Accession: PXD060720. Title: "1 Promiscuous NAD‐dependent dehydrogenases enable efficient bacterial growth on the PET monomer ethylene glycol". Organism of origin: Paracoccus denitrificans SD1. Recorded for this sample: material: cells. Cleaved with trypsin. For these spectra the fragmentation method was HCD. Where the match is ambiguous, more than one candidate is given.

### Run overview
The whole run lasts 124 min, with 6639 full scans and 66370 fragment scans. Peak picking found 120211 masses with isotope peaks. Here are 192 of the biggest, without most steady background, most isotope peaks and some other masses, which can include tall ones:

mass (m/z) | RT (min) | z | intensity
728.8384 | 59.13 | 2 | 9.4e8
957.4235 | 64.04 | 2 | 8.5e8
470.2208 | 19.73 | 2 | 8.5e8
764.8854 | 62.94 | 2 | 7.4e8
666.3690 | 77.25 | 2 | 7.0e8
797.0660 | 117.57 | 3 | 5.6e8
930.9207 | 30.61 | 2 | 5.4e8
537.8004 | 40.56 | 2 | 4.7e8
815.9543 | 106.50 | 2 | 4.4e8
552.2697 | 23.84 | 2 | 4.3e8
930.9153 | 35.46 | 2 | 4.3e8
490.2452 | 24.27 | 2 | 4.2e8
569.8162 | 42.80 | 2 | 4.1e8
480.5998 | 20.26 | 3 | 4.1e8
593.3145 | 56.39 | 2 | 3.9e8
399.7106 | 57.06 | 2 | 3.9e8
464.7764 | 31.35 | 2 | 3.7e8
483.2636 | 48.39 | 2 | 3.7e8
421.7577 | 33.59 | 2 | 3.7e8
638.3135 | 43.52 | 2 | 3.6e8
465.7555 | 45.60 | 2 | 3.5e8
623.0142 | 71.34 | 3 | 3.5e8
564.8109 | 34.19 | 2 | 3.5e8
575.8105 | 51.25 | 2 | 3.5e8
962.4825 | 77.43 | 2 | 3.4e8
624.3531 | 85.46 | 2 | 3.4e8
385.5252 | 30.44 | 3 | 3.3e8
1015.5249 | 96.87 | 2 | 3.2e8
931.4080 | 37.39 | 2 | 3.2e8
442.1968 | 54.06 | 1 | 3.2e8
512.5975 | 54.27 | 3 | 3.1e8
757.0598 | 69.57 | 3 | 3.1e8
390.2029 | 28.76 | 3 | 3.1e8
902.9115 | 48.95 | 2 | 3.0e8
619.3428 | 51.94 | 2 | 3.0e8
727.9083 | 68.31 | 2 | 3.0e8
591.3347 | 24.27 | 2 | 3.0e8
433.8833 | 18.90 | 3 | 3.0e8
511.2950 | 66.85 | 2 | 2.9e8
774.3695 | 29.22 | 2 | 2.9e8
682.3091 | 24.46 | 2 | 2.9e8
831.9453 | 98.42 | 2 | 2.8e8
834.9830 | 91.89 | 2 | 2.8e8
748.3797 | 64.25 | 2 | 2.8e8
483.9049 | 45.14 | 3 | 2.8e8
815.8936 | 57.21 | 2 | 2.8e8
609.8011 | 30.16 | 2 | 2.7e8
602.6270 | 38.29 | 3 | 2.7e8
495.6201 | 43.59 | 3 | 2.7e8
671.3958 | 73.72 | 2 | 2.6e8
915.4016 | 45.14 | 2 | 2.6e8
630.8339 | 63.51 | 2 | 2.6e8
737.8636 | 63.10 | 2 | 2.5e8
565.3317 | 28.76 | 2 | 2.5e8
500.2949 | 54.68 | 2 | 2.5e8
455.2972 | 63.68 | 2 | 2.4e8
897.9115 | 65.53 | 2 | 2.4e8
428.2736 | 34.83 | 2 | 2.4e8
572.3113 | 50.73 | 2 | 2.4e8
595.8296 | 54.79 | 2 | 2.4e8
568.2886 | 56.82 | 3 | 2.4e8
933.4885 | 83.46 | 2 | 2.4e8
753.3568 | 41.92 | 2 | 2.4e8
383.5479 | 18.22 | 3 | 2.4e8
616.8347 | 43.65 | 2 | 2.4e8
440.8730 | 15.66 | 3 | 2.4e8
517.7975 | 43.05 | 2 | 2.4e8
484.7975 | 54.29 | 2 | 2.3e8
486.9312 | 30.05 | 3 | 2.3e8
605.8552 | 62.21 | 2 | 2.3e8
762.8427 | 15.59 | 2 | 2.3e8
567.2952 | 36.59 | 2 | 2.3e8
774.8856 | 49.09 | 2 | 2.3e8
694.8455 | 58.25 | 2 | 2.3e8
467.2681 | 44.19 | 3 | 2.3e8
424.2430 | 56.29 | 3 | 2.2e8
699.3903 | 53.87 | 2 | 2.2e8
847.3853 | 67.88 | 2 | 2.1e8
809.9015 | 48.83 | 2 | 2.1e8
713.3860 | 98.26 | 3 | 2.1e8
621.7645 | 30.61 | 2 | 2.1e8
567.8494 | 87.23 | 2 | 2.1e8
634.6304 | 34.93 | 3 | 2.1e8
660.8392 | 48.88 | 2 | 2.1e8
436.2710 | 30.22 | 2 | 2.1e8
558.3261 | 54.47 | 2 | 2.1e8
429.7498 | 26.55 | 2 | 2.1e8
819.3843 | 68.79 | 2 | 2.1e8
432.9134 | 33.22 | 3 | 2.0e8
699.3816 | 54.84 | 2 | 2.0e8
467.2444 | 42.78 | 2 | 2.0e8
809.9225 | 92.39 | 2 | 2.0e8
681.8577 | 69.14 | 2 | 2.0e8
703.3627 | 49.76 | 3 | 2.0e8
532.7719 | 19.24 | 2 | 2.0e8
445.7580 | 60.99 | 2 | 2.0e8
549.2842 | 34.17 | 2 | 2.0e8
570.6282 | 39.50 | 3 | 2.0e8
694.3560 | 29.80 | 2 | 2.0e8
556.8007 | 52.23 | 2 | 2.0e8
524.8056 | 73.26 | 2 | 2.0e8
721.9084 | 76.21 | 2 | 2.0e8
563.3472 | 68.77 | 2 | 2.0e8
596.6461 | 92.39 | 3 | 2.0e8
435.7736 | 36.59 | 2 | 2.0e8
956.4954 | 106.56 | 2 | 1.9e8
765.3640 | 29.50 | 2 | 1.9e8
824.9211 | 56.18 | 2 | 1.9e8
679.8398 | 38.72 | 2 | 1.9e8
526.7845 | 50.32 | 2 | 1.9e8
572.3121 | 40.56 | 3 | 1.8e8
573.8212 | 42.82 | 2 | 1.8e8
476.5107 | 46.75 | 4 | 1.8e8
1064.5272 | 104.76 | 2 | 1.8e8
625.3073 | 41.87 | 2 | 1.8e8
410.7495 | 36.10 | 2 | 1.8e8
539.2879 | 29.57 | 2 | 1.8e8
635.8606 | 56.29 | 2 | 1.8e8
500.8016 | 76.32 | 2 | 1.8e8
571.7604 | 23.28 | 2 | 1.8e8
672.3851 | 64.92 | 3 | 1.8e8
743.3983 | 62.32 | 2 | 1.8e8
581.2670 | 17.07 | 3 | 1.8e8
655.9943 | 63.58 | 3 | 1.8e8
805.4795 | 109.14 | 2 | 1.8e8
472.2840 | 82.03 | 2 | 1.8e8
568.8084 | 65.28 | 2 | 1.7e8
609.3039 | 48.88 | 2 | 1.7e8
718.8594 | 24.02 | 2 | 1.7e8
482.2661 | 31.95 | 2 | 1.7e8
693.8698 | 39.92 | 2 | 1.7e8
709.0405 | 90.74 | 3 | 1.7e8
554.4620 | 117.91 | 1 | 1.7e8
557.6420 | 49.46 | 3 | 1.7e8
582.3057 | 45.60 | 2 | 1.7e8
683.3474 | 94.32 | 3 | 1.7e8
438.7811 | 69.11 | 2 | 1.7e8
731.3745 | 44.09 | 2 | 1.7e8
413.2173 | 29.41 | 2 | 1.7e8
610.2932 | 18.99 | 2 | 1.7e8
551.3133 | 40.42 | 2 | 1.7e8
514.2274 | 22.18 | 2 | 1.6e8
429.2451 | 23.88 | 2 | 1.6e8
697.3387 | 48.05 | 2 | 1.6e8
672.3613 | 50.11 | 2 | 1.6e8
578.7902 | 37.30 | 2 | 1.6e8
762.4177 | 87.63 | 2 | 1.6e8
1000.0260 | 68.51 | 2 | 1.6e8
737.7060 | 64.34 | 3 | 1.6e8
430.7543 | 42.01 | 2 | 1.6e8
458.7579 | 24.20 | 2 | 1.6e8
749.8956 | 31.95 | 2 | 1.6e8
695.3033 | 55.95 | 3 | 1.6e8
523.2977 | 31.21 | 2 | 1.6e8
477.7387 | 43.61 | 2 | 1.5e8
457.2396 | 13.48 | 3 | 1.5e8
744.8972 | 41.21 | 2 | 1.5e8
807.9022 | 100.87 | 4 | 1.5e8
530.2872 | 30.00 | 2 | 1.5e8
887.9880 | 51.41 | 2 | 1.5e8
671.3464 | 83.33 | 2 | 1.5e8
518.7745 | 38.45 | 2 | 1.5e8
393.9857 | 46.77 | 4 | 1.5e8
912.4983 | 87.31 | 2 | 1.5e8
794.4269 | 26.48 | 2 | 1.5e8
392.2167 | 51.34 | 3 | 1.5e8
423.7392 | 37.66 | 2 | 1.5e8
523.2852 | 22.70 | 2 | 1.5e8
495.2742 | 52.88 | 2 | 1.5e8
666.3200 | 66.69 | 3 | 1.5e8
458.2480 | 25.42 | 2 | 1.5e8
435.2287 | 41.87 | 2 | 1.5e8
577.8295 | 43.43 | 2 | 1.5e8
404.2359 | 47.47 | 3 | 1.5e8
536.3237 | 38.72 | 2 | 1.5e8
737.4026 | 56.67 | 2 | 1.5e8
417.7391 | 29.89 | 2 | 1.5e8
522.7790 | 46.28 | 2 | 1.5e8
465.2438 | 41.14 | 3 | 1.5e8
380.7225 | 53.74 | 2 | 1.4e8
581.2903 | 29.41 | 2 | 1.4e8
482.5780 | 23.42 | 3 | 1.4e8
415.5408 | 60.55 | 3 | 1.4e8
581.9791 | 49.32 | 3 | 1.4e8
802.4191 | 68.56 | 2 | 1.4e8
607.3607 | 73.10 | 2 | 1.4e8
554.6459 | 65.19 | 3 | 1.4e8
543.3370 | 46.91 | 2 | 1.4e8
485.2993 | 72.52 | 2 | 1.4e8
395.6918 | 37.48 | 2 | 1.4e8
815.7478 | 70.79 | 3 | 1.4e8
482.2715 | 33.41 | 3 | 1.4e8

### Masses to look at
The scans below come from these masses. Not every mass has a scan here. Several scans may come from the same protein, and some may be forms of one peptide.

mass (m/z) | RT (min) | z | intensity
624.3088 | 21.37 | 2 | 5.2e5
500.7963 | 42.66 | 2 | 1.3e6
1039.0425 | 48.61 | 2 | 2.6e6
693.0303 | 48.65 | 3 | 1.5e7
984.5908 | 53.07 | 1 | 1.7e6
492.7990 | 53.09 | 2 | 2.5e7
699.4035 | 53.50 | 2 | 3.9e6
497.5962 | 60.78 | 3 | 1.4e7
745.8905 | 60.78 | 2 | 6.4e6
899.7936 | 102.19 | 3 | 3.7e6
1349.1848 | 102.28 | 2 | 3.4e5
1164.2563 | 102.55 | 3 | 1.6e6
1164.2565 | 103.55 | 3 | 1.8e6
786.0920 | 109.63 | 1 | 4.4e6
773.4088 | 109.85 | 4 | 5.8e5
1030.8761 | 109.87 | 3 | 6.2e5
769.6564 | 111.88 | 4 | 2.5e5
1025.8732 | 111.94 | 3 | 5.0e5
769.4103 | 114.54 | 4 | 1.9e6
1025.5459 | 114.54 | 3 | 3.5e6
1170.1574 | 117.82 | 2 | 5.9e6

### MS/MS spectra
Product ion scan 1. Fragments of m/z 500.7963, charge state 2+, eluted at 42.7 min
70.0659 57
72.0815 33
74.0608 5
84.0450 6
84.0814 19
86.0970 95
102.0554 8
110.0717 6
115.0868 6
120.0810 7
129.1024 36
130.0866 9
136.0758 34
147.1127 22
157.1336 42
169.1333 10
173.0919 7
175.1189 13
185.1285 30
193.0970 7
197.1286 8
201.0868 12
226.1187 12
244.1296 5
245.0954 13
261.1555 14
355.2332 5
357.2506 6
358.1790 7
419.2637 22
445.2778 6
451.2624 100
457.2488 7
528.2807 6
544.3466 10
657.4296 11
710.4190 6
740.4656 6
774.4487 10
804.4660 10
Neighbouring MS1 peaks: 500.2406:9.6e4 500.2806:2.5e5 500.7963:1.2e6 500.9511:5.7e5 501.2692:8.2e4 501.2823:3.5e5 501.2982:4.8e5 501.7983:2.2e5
Fragment annotation: imm. P at 70.0659; imm. V at 72.0815; imm. K-NH3 at 84.0814; imm. L/I at 86.0970; y1-H2O at 129.1024; y1-NH3 at 130.0866; y1 at 147.1127; int AI-CO at 157.1336; a2 at 169.1333; int AI at 185.1285; b2 at 197.1286; y2-NH3 at 244.1296; int PM[Oxidation] at 245.0954; y2 at 261.1555; int PM[Oxidation]I at 358.1790; y8-CH4SO 2+ at 419.2637; y4 at 445.2778; y8 2+ at 451.2624; b4 at 457.2488; y5 at 544.3466; y6 at 657.4296; y7-CH4SO at 740.4656; y7 at 804.4660
Top candidate: VPM[Oxidation]IVAINK
Confidence: 0.99
Protein: Translation initiation factor IF-2 (infB, A1B587)

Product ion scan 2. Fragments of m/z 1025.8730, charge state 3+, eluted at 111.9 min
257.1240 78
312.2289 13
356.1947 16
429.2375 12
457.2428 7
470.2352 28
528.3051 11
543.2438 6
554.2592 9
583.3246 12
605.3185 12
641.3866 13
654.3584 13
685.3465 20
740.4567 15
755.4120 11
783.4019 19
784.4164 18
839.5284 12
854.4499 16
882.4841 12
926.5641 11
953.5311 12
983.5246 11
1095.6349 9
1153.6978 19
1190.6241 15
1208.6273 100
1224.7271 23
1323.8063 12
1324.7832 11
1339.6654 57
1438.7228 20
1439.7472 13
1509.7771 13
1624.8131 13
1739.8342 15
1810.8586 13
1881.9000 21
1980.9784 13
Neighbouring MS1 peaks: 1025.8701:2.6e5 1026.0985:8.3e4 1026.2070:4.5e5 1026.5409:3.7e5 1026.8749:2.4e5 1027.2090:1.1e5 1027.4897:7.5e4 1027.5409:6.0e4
Fragment annotation: b3 at 257.1240; int IVV at 312.2289; b4 at 356.1947; int VTDI at 429.2375; b5 at 457.2428; y4 at 470.2352; b6-H2O at 554.2592; y5 at 583.3246; y6 at 654.3584; b7 at 685.3465; y7 at 783.4019; b8 at 784.4164; y8 at 882.4841; y9 at 983.5246; b11 at 1095.6349; y11-H2O at 1190.6241; y11 at 1208.6273; y12 at 1339.6654; y13 at 1438.7228; y14 at 1509.7771; y15 at 1624.8131; y16 at 1739.8342; y17 at 1810.8586; y18 at 1881.9000; y19 at 1980.9784
Top candidate: GAQVTDIVVLVVAADDAVMPQTVEAIN[Deamidated]HAK
Confidence: 0.90
Protein: Translation initiation factor IF-2 (infB, A1B587)

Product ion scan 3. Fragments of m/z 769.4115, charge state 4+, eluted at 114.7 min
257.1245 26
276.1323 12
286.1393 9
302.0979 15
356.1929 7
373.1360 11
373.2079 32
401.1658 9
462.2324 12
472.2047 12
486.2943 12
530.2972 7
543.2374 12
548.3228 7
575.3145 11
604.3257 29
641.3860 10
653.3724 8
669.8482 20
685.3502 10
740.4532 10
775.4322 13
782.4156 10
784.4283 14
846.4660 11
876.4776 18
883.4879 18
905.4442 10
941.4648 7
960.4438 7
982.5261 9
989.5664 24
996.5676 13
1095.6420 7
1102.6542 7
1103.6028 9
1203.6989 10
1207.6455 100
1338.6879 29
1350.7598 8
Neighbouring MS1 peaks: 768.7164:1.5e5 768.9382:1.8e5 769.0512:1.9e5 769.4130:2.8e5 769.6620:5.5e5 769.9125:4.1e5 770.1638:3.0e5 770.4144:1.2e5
Compared with scan 2, the neutral mass is about 0.98 Da lighter. Shared peaks include that scan's b3, b4, b7 and b11. Moved by the same mass: scan 2's y6 to 653.3724, y7 to 782.4156, y9 to 982.5261, y11 to 1207.6455, y12 to 1338.6879.
Fragment annotation: b3 at 257.1245; int DAV at 286.1393; int ADD at 302.0979; b4 at 356.1929; int AADD at 373.1360; int DDAV at 401.1658; y11 2+ at 604.3257; y6 at 653.3724; y12 2+ at 669.8482; b7 at 685.3502; y7 at 782.4156; b9 at 883.4879; y17 2+ at 905.4442; y9 at 982.5261; b10 at 996.5676; b11 at 1095.6420; y11 at 1207.6455; y12 at 1338.6879
Top candidate: GAQVTDIVVLVVAADDAVMPQTVEAINHAK
Confidence: 0.90
Protein: Translation initiation factor IF-2 (infB, A1B587)
Apparently also in the isolation window: SVFTLLNYILPEK, 2+, precursor 768.94. Ions: y3 at 373.2079; y4 at 486.2943; b7 at 775.4322; y7 at 876.4776; y8 at 989.5664; y9 at 1102.6542; y10 at 1203.6989; y11 at 1350.7598

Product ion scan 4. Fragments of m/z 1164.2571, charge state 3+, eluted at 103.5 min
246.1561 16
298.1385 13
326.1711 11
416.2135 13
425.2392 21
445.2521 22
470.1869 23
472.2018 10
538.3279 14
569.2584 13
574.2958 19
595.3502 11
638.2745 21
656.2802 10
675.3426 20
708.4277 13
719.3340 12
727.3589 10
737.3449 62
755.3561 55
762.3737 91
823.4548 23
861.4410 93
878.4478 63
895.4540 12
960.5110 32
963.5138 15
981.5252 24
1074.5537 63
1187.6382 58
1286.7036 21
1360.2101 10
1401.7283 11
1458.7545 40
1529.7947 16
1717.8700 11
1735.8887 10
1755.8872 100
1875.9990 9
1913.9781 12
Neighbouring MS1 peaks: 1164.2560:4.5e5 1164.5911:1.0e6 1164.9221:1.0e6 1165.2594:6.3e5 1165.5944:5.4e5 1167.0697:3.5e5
Fragment annotation: y2 at 246.1561; int PEA at 298.1385; int PVE at 326.1711; int VPVE at 425.2392; y4 at 445.2521; int PEAGD at 470.1869; b5 at 472.2018; b6 at 569.2584; y5 at 574.2958; b7-H2O at 638.2745; y6 at 675.3426; a8 at 727.3589; b8-H2O at 737.3449; b8 at 755.3561; y7 at 762.3737; y8 at 861.4410; y17 2+ at 878.4478; y9 at 960.5110; y10 at 1074.5537; y11 at 1187.6382; y12 at 1286.7036; y13 at 1401.7283; y14 at 1458.7545; y15 at 1529.7947; b18-H2O at 1717.8700; b18 at 1735.8887; y17 at 1755.8872
Top candidate: VDEAGPSVPVEVLGLN[Deamidated]GTPEAGDVLNVVSTEAQAR
Confidence: 0.85
Protein: Translation initiation factor IF-2 (infB, A1B587)

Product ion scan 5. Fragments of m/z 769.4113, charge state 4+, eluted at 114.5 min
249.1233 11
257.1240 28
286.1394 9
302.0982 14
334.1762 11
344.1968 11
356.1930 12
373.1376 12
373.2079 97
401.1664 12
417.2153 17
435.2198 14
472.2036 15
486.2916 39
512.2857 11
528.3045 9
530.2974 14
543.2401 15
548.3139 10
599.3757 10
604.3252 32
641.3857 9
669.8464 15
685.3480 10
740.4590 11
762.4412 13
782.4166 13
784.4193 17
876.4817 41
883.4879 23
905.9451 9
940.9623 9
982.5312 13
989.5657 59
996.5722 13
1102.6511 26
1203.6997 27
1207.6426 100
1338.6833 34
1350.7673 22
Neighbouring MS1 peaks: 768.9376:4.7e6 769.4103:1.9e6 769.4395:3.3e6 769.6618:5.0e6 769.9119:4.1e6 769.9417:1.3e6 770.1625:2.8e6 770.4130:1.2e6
Same precursor as scan 3 and at about the same time. Recurring here: that scan's b9, b10, y7, y9, y11, y11 2+, y12 and y12 2+.
Fragment annotation: b3 at 257.1240; int DAV at 286.1394; int ADD at 302.0982; b4 at 356.1930; int AADD at 373.1376; int DDAV at 401.1664; y11 2+ at 604.3252; y12 2+ at 669.8464; b7 at 685.3480; y7 at 782.4166; b8 at 784.4193; b9 at 883.4879; y18 2+ at 940.9623; y9 at 982.5312; b10 at 996.5722; y11 at 1207.6426; y12 at 1338.6833
Top candidate: GAQVTDIVVLVVAADDAVMPQTVEAINHAK
Confidence: 0.90
Protein: Translation initiation factor IF-2 (infB, A1B587)
Apparently also in the isolation window: SVFTLLNYILPEK, 2+, precursor 768.94. Ions: b3 at 334.1762; y3 at 373.2079; y4 at 486.2916; y5 at 599.3757; y6 at 762.4412; y7 at 876.4817; y8 at 989.5657; y9 at 1102.6511; y10 at 1203.6997; y11 at 1350.7673

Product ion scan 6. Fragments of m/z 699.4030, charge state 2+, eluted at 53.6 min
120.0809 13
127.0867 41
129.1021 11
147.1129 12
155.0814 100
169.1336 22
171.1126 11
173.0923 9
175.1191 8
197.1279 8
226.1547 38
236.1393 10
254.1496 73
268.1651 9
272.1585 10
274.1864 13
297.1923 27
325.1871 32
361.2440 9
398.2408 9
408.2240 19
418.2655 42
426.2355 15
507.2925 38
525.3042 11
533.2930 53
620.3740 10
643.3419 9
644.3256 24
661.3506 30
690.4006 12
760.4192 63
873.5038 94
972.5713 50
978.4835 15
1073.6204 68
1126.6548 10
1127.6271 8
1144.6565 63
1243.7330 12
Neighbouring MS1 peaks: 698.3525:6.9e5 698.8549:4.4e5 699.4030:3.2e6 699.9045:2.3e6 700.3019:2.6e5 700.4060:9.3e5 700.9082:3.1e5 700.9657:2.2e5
Fragment annotation: a2 at 127.0867; y1-H2O at 129.1021; y1 at 147.1129; b2 at 155.0814; int PV-CO at 169.1336; int VA at 171.1126; int AT at 173.0923; int PV at 197.1279; a3 at 226.1547; b3-H2O at 236.1393; b3 at 254.1496; int PVA at 268.1651; int VAT at 272.1585; a4 at 297.1923; b4 at 325.1871; y3 at 361.2440; a5 at 398.2408; b5-H2O at 408.2240; y4 at 418.2655; b5 at 426.2355; b6-H2O at 507.2925; b6 at 525.3042; y5 at 533.2930; b7-H2O at 620.3740; y6-H2O at 643.3419; y6-NH3 at 644.3256; y6 at 661.3506; prec-H2O 2+ at 690.4006; y7 at 760.4192; y8 at 873.5038; y9 at 972.5713; y10 at 1073.6204; y11-H2O at 1126.6548; y11-NH3 at 1127.6271; y11 at 1144.6565; y12 at 1243.7330
Top candidate: GPVATVLVQN[Deamidated]GTLK
Confidence: 0.99
Protein: Translation initiation factor IF-2 (infB, A1B587)

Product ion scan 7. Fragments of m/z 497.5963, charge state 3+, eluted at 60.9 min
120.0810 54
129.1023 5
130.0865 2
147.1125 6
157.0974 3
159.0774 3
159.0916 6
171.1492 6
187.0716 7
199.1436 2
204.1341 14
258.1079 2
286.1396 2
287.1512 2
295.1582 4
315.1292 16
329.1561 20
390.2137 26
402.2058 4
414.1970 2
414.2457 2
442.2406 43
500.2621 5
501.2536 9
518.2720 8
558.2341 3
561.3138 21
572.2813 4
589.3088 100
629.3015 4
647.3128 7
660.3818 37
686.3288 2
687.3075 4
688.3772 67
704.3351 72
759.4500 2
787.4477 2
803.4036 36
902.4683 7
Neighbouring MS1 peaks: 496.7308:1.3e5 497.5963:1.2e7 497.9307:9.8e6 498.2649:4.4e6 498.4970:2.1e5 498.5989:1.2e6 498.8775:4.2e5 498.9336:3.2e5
Fragment annotation: imm. F at 120.0810; y1-H2O at 129.1023; y1-NH3 at 130.0865; y1 at 147.1125; int VG at 157.0974; int GE-CO at 159.0774; imm. W at 159.0916; int VV-CO at 171.1492; int GE at 187.0716; int VV at 199.1436; y2 at 204.1341; int EQ at 258.1079; int GDI at 286.1396; b5 2+ at 295.1582; int GEQ at 315.1292; b3 at 329.1561; y3 at 390.2137; y7 2+ at 402.2058; int VGEQ at 414.1970; a4 at 414.2457; b4 at 442.2406; y4-H2O at 500.2621; y4 at 518.2720; a5 at 561.3138; b5-NH3 at 572.2813; b5 at 589.3088; y5-H2O at 629.3015; y5 at 647.3128; a6 at 660.3818; y6-H2O at 686.3288; y6-NH3 at 687.3075; b6 at 688.3772; y6 at 704.3351; a7 at 759.4500; b7 at 787.4477; y7 at 803.4036; y8 at 902.4683
Top candidate: RGDIFVVGEQWGK
Confidence: 0.99
Protein: Translation initiation factor IF-2 (infB, A1B587)

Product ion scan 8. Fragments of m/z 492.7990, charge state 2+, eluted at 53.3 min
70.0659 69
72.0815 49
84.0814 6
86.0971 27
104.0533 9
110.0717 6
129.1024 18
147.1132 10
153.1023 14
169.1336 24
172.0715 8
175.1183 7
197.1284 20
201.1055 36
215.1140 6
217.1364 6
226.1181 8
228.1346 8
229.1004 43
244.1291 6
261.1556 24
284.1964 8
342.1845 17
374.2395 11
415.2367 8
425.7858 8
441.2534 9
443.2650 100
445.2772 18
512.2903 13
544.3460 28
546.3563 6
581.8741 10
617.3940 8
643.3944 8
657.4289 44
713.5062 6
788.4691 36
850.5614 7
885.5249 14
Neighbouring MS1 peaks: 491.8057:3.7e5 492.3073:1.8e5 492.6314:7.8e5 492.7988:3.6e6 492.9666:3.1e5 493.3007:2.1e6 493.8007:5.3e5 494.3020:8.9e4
Relative to scan 1, the neutral mass is about 15.99 Da lighter. Recurring here: that scan's b2, y1, y2, y4, y5 and y6. Shifted by that mass, divided by the ion's charge: scan 1's b4 to 441.2534, y7 to 788.4691, y8 2+ to 443.2650.
Fragment annotation: imm. P at 70.0659; imm. V at 72.0815; imm. K-NH3 at 84.0814; imm. L/I at 86.0971; imm. M at 104.0533; y1-H2O at 129.1024; y1 at 147.1132; a2 at 169.1336; b2 at 197.1284; int PM-CO at 201.1055; int IN at 228.1346; int PM at 229.1004; y2-NH3 at 244.1291; y2 at 261.1556; int IVA at 284.1964; int PMI at 342.1845; y3 at 374.2395; int MIVA at 415.2367; b4 at 441.2534; y8 2+ at 443.2650; y4 at 445.2772; int PMIVA at 512.2903; y5 at 544.3460; y6 at 657.4289; y7 at 788.4691; y8 at 885.5249
Top candidate: VPMIVAINK
Confidence: 0.99
Protein: Translation initiation factor IF-2 (infB, A1B587)

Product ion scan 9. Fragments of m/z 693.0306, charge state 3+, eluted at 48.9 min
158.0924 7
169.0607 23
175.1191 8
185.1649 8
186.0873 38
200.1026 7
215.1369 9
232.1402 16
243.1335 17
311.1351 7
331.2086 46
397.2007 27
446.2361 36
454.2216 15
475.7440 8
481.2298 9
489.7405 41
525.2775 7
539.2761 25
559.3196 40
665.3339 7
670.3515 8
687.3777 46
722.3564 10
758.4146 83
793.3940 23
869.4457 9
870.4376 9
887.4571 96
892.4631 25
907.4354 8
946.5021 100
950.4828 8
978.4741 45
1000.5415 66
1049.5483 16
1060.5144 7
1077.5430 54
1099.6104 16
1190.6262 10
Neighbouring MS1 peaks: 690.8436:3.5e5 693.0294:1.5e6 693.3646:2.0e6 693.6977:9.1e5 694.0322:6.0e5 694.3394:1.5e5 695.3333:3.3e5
Fragment annotation: a2 at 158.0924; b2-NH3 at 169.0607; y1 at 175.1191; b2 at 186.0873; int AQ at 200.1026; int IE-CO at 215.1369; y2 at 232.1402; int IE at 243.1335; y3 at 331.2086; y4 at 446.2361; b9 2+ at 454.2216; b10-NH3 2+ at 481.2298; b10 2+ at 489.7405; b11 2+ at 539.2761; y5 at 559.3196; int PDRPAQ at 665.3339; y6-NH3 at 670.3515; y6 at 687.3777; b7 at 722.3564; y7 at 758.4146; y8-H2O at 869.4457; y8-NH3 at 870.4376; y8 at 887.4571; b9 at 907.4354; y18 2+ at 946.5021; a10 at 950.4828; b10 at 978.4741; y9 at 1000.5415; a11 at 1049.5483; b11-NH3 at 1060.5144; b11 at 1077.5430; y10 at 1099.6104; b12 at 1190.6262
Top candidate: ANPDRPAQGAVIEAQLDVGR
Confidence: 0.99
Protein: Translation initiation factor IF-2 (infB, A1B587)

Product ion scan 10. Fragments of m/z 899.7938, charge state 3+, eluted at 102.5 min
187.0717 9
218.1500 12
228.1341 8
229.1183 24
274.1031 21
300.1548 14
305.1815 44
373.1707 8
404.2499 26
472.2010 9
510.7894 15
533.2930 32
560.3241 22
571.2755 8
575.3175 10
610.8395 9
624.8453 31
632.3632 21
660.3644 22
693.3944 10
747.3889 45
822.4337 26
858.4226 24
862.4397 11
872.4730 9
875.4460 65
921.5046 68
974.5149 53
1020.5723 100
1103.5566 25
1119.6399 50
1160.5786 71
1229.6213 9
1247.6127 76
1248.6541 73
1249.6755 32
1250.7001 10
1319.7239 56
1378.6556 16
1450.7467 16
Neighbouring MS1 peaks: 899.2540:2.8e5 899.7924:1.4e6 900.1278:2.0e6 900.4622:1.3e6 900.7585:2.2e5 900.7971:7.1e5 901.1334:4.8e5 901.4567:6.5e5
Fragment annotation: int GE at 187.0717; y2 at 218.1500; int VQ at 228.1341; int DL at 229.1183; int SGE at 274.1031; int VEA at 300.1548; y3 at 305.1815; int SGEV at 373.1707; y4 at 404.2499; int EVQD at 472.2010; b9 2+ at 510.7894; y5 at 533.2930; b10 2+ at 560.3241; b11 2+ at 624.8453; y6 at 632.3632; b12 2+ at 660.3644; b6 at 693.3944; y7 at 747.3889; b7 at 822.4337; y8-NH3 at 858.4226; b16 2+ at 862.4397; y8 at 875.4460; b8 at 921.5046; y9 at 974.5149; b9 at 1020.5723; y10 at 1103.5566; b10 at 1119.6399; y11 at 1160.5786; y12 at 1247.6127; b12 at 1319.7239; y13 at 1378.6556
Top candidate: TDLLLHEVVVEAMSGEVQDVEVSAK
Confidence: 0.99
Protein: Translation initiation factor IF-2 (infB, A1B587)

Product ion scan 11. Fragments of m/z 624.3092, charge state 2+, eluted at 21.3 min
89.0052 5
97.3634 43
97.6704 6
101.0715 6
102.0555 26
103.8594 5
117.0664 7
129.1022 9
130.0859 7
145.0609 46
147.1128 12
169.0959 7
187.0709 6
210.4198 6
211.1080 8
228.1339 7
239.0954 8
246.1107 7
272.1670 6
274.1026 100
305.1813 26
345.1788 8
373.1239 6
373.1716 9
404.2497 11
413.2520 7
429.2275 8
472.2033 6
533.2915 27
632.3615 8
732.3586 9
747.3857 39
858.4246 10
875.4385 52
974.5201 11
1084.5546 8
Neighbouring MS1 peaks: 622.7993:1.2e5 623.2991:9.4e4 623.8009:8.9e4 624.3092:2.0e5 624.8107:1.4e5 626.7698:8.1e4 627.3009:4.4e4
Relative to scan 10, the neutral mass is about 1449.76 Da lighter. Shared peaks include scan 10's y3, y4, y5, y6, y7, y8 and y9.
Fragment annotation: imm. Q at 101.0715; imm. E at 102.0555; a2 at 117.0664; y1-H2O at 129.1022; y1-NH3 at 130.0859; b2 at 145.0609; y1 at 147.1128; int GE at 187.0709; int VQ at 228.1339; a3 at 246.1107; b3 at 274.1026; y3 at 305.1813; a4 at 345.1788; b4 at 373.1716; y4 at 404.2497; int EVQD at 472.2033; y5 at 533.2915; y6 at 632.3615; y7 at 747.3857; y8-NH3 at 858.4246; y8 at 875.4385; y9 at 974.5201
Top candidate: SGEVQDVEVSAK
Confidence: 0.99
Protein: Translation initiation factor IF-2 (infB, A1B587)

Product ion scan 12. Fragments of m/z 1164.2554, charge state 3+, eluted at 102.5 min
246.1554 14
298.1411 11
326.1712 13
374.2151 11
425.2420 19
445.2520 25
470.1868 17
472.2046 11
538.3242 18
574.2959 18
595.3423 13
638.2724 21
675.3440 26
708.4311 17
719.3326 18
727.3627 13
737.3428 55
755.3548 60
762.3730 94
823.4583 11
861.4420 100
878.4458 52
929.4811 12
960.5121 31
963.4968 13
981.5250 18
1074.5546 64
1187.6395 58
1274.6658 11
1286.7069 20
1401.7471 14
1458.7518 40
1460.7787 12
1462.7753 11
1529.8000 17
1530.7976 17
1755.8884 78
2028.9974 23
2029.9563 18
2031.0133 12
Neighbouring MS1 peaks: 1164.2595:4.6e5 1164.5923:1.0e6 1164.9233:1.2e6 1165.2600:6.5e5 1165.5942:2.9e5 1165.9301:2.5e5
The same precursor as scan 4. Recurring here: that scan's y10, y11, y12, y13, y14, y15, y17 and y17 2+.
Fragment annotation: y2 at 246.1554; int PEA at 298.1411; int PVE at 326.1712; y3 at 374.2151; int VPVE at 425.2420; y4 at 445.2520; int PEAGD at 470.1868; b5 at 472.2046; int PVEVL at 538.3242; y5 at 574.2959; int PVEVLG at 595.3423; b7-H2O at 638.2724; y6 at 675.3440; a8 at 727.3627; b8-H2O at 737.3428; b8 at 755.3548; y7 at 762.3730; y8 at 861.4420; y17 2+ at 878.4458; y9 at 960.5121; y10 at 1074.5546; y11 at 1187.6395; b13-H2O at 1274.6658; y12 at 1286.7069; y13 at 1401.7471; y14 at 1458.7518; b15 at 1462.7753; y15 at 1529.8000; y15 13C at 1530.7976; y17 at 1755.8884; y20 at 2028.9974
Top candidate: VDEAGPSVPVEVLGLN[Deamidated]GTPEAGDVLNVVSTEAQAR
Confidence: 0.95
Protein: Translation initiation factor IF-2 (infB, A1B587)

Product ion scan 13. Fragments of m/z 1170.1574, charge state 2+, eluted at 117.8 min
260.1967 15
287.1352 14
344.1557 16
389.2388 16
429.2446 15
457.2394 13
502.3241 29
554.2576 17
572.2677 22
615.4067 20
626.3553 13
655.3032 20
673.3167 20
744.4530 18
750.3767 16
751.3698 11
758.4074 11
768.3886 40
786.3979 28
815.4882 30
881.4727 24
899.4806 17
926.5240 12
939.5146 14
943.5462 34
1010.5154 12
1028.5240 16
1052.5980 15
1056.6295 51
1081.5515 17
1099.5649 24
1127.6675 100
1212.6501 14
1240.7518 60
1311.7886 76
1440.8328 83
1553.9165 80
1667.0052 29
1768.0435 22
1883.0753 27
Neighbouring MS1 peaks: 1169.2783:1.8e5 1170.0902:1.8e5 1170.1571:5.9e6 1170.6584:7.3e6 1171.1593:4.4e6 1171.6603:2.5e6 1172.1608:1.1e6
Fragment annotation: y2 at 260.1967; b3 at 287.1352; b4 at 344.1557; y3 at 389.2388; a5 at 429.2446; b5 at 457.2394; y4 at 502.3241; b6-H2O at 554.2576; b6 at 572.2677; y5 at 615.4067; b7-H2O at 655.3032; b7 at 673.3167; y6 at 744.4530; a8 at 758.4074; b8-H2O at 768.3886; b8 at 786.3979; y7 at 815.4882; b9-H2O at 881.4727; b9 at 899.4806; y8-NH3 at 926.5240; y8 at 943.5462; b10-H2O at 1010.5154; b10 at 1028.5240; y9 at 1056.6295; b11-H2O at 1081.5515; b11 at 1099.5649; y10 at 1127.6675; b12 at 1212.6501; y11 at 1240.7518; y12 at 1311.7886; y13 at 1440.8328; y14 at 1553.9165; y15 at 1667.0052; y16 at 1768.0435; y17 at 1883.0753
Top candidate: TGQGLDTLLEAIALQAEILELK
Confidence: 0.99
Protein: Translation initiation factor IF-2 (infB, A1B587)

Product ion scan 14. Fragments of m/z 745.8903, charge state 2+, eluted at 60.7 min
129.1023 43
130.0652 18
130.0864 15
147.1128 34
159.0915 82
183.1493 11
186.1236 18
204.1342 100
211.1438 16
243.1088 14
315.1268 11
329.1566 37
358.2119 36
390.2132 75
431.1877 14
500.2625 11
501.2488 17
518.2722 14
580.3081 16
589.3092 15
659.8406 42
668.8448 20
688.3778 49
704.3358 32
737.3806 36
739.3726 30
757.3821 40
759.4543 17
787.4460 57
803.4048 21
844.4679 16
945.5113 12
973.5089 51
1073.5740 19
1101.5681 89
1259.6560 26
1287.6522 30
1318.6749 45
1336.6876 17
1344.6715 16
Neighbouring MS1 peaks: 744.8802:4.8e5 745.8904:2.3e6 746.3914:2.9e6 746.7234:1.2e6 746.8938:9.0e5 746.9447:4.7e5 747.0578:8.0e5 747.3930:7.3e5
The same neutral mass as scan 7, in a different charge state and at about the same time. Recurring here: scan 7's b6, b7, y1, y2, y3, y4, y6 and y7.
Fragment annotation: y1-H2O at 129.1023; y1-NH3 at 130.0864; y1 at 147.1128; imm. W at 159.0915; y2-H2O at 186.1236; y2 at 204.1342; b3 at 329.1566; y3 at 390.2132; y4-H2O at 500.2625; y4-NH3 at 501.2488; y4 at 518.2722; b5 at 589.3092; b6 at 688.3778; y6 at 704.3358; prec-NH3 2+ at 737.3806; a7 at 759.4543; b7 at 787.4460; y7 at 803.4048; b8 at 844.4679; a9 at 945.5113; b9 at 973.5089; a10 at 1073.5740; b10 at 1101.5681; a11 at 1259.6560; b11 at 1287.6522; b12 at 1344.6715
Top candidate: RGDIFVVGEQWGK
Confidence: 0.99
Protein: Translation initiation factor IF-2 (infB, A1B587)

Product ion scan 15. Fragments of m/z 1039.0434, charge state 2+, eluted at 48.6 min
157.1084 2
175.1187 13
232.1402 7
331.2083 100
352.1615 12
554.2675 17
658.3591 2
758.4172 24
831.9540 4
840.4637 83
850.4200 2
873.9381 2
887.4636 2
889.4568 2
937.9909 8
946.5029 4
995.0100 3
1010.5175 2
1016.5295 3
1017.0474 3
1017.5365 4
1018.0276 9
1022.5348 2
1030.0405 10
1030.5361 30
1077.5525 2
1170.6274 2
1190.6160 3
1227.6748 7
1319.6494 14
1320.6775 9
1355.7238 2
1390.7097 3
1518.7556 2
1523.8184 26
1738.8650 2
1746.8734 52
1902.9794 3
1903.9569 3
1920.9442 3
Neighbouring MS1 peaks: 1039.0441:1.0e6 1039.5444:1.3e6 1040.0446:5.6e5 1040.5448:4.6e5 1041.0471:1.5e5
The same neutral mass as scan 9, at another charge and at about the same time. Recurring here: that scan's b11, b12, y1, y2, y3, y7, y8 and y18 2+.
Fragment annotation: y1-H2O at 157.1084; y1 at 175.1187; y2 at 232.1402; y3 at 331.2083; b5 at 554.2675; y7 at 758.4172; y16-NH3 2+ at 831.9540; y16 2+ at 840.4637; b8 at 850.4200; b17 2+ at 873.9381; y8 at 887.4636; y17-NH3 2+ at 889.4568; y18-NH3 2+ at 937.9909; y18 2+ at 946.5029; y19-NH3 2+ at 995.0100; prec-H2O 2+ at 1030.0405; prec-NH3 2+ at 1030.5361; b11 at 1077.5525; y11 at 1170.6274; b12 at 1190.6160; y12 at 1227.6748; b13 at 1319.6494; y13 at 1355.7238; b14 at 1390.7097; b15 at 1518.7556; y15 at 1523.8184; b17 at 1746.8734; b19 at 1902.9794
Top candidate: ANPDRPAQGAVIEAQLDVGR
Confidence: 0.99
Protein: Translation initiation factor IF-2 (infB, A1B587)

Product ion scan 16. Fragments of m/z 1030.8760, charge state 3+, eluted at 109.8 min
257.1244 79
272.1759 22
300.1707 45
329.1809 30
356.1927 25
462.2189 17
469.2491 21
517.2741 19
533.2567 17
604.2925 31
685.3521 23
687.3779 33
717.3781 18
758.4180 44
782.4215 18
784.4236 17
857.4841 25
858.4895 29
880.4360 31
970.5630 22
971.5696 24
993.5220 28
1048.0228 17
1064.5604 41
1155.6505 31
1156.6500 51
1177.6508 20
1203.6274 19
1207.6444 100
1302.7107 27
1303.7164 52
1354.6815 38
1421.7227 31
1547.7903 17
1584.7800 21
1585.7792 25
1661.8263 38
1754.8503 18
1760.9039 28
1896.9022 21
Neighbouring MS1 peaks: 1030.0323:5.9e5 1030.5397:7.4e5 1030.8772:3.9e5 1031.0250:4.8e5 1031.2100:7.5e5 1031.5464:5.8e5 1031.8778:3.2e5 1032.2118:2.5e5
Compared with scan 3, the neutral mass is about 15.99 Da heavier. Shared peaks include that scan's b3, b4, b7, y7 and y11. Shifted by that mass: that scan's y12 to 1354.6815.
Fragment annotation: b3 at 257.1244; b4 at 356.1927; y4 at 469.2491; b7 at 685.3521; y7 at 782.4215; b8 at 784.4236; y20 2+ at 1048.0228; y23 2+ at 1203.6274; y11 at 1207.6444; y12 at 1354.6815; y16 at 1754.8503; y18 at 1896.9022
Top candidate: GAQVTDIVVLVVAADDAVM[Oxidation]PQTVEAINHAK
Confidence: 0.90
Protein: Translation initiation factor IF-2 (infB, A1B587)
Apparently also in the isolation window: TLNFYDELALYIAAGEEK, 2+, precursor 1030.52. Ions: b3 at 329.1809; y4 at 462.2189; y5 at 533.2567; y6 at 604.2925; y7 at 717.3781; y8 at 880.4360; y9 at 993.5220; y10 at 1064.5604; y11 at 1177.6508; y13 at 1421.7227; y14 at 1584.7800

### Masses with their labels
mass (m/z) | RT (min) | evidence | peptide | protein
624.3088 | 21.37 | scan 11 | SGEVQDVEVSAK | infB
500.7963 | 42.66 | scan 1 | VPM[Oxidation]IVAINK | infB
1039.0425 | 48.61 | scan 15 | ANPDRPAQGAVIEAQLDVGR | infB
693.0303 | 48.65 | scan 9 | ANPDRPAQGAVIEAQLDVGR | infB
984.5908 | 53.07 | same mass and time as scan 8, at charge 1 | VPMIVAINK | infB
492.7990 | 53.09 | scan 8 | VPMIVAINK | infB
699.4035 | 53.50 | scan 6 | GPVATVLVQN[Deamidated]GTLK | infB
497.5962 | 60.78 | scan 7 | RGDIFVVGEQWGK | infB
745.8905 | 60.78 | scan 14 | RGDIFVVGEQWGK | infB
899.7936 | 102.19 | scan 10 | TDLLLHEVVVEAMSGEVQDVEVSAK | infB
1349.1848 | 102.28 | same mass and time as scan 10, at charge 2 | TDLLLHEVVVEAMSGEVQDVEVSAK | infB
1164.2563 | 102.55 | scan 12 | VDEAGPSVPVEVLGLN[Deamidated]GTPEAGDVLNVVSTEAQAR | infB
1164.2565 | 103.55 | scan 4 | VDEAGPSVPVEVLGLN[Deamidated]GTPEAGDVLNVVSTEAQAR | infB
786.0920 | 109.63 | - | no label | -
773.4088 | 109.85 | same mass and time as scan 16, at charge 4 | GAQVTDIVVLVVAADDAVM[Oxidation]PQTVEAINHAK | infB
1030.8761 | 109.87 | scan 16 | GAQVTDIVVLVVAADDAVM[Oxidation]PQTVEAINHAK | infB
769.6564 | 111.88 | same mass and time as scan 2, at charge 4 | GAQVTDIVVLVVAADDAVMPQTVEAIN[Deamidated]HAK | infB
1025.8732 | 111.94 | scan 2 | GAQVTDIVVLVVAADDAVMPQTVEAIN[Deamidated]HAK | infB
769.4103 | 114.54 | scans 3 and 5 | GAQVTDIVVLVVAADDAVMPQTVEAINHAK | infB
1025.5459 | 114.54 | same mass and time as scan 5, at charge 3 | GAQVTDIVVLVVAADDAVMPQTVEAINHAK | infB
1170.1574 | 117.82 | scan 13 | TGQGLDTLLEAIALQAEILELK | infB

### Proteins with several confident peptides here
- Scans 1, 2, 3, 4, 5, 6, 7, 8, 9, 10, 11, 12, 13, 14, 15 and 16: 9 peptides of Translation initiation factor IF-2 (infB, A1B587). These scans cover residues 416-445, 449-457, 470-563 and 575-609 of its 848 residues.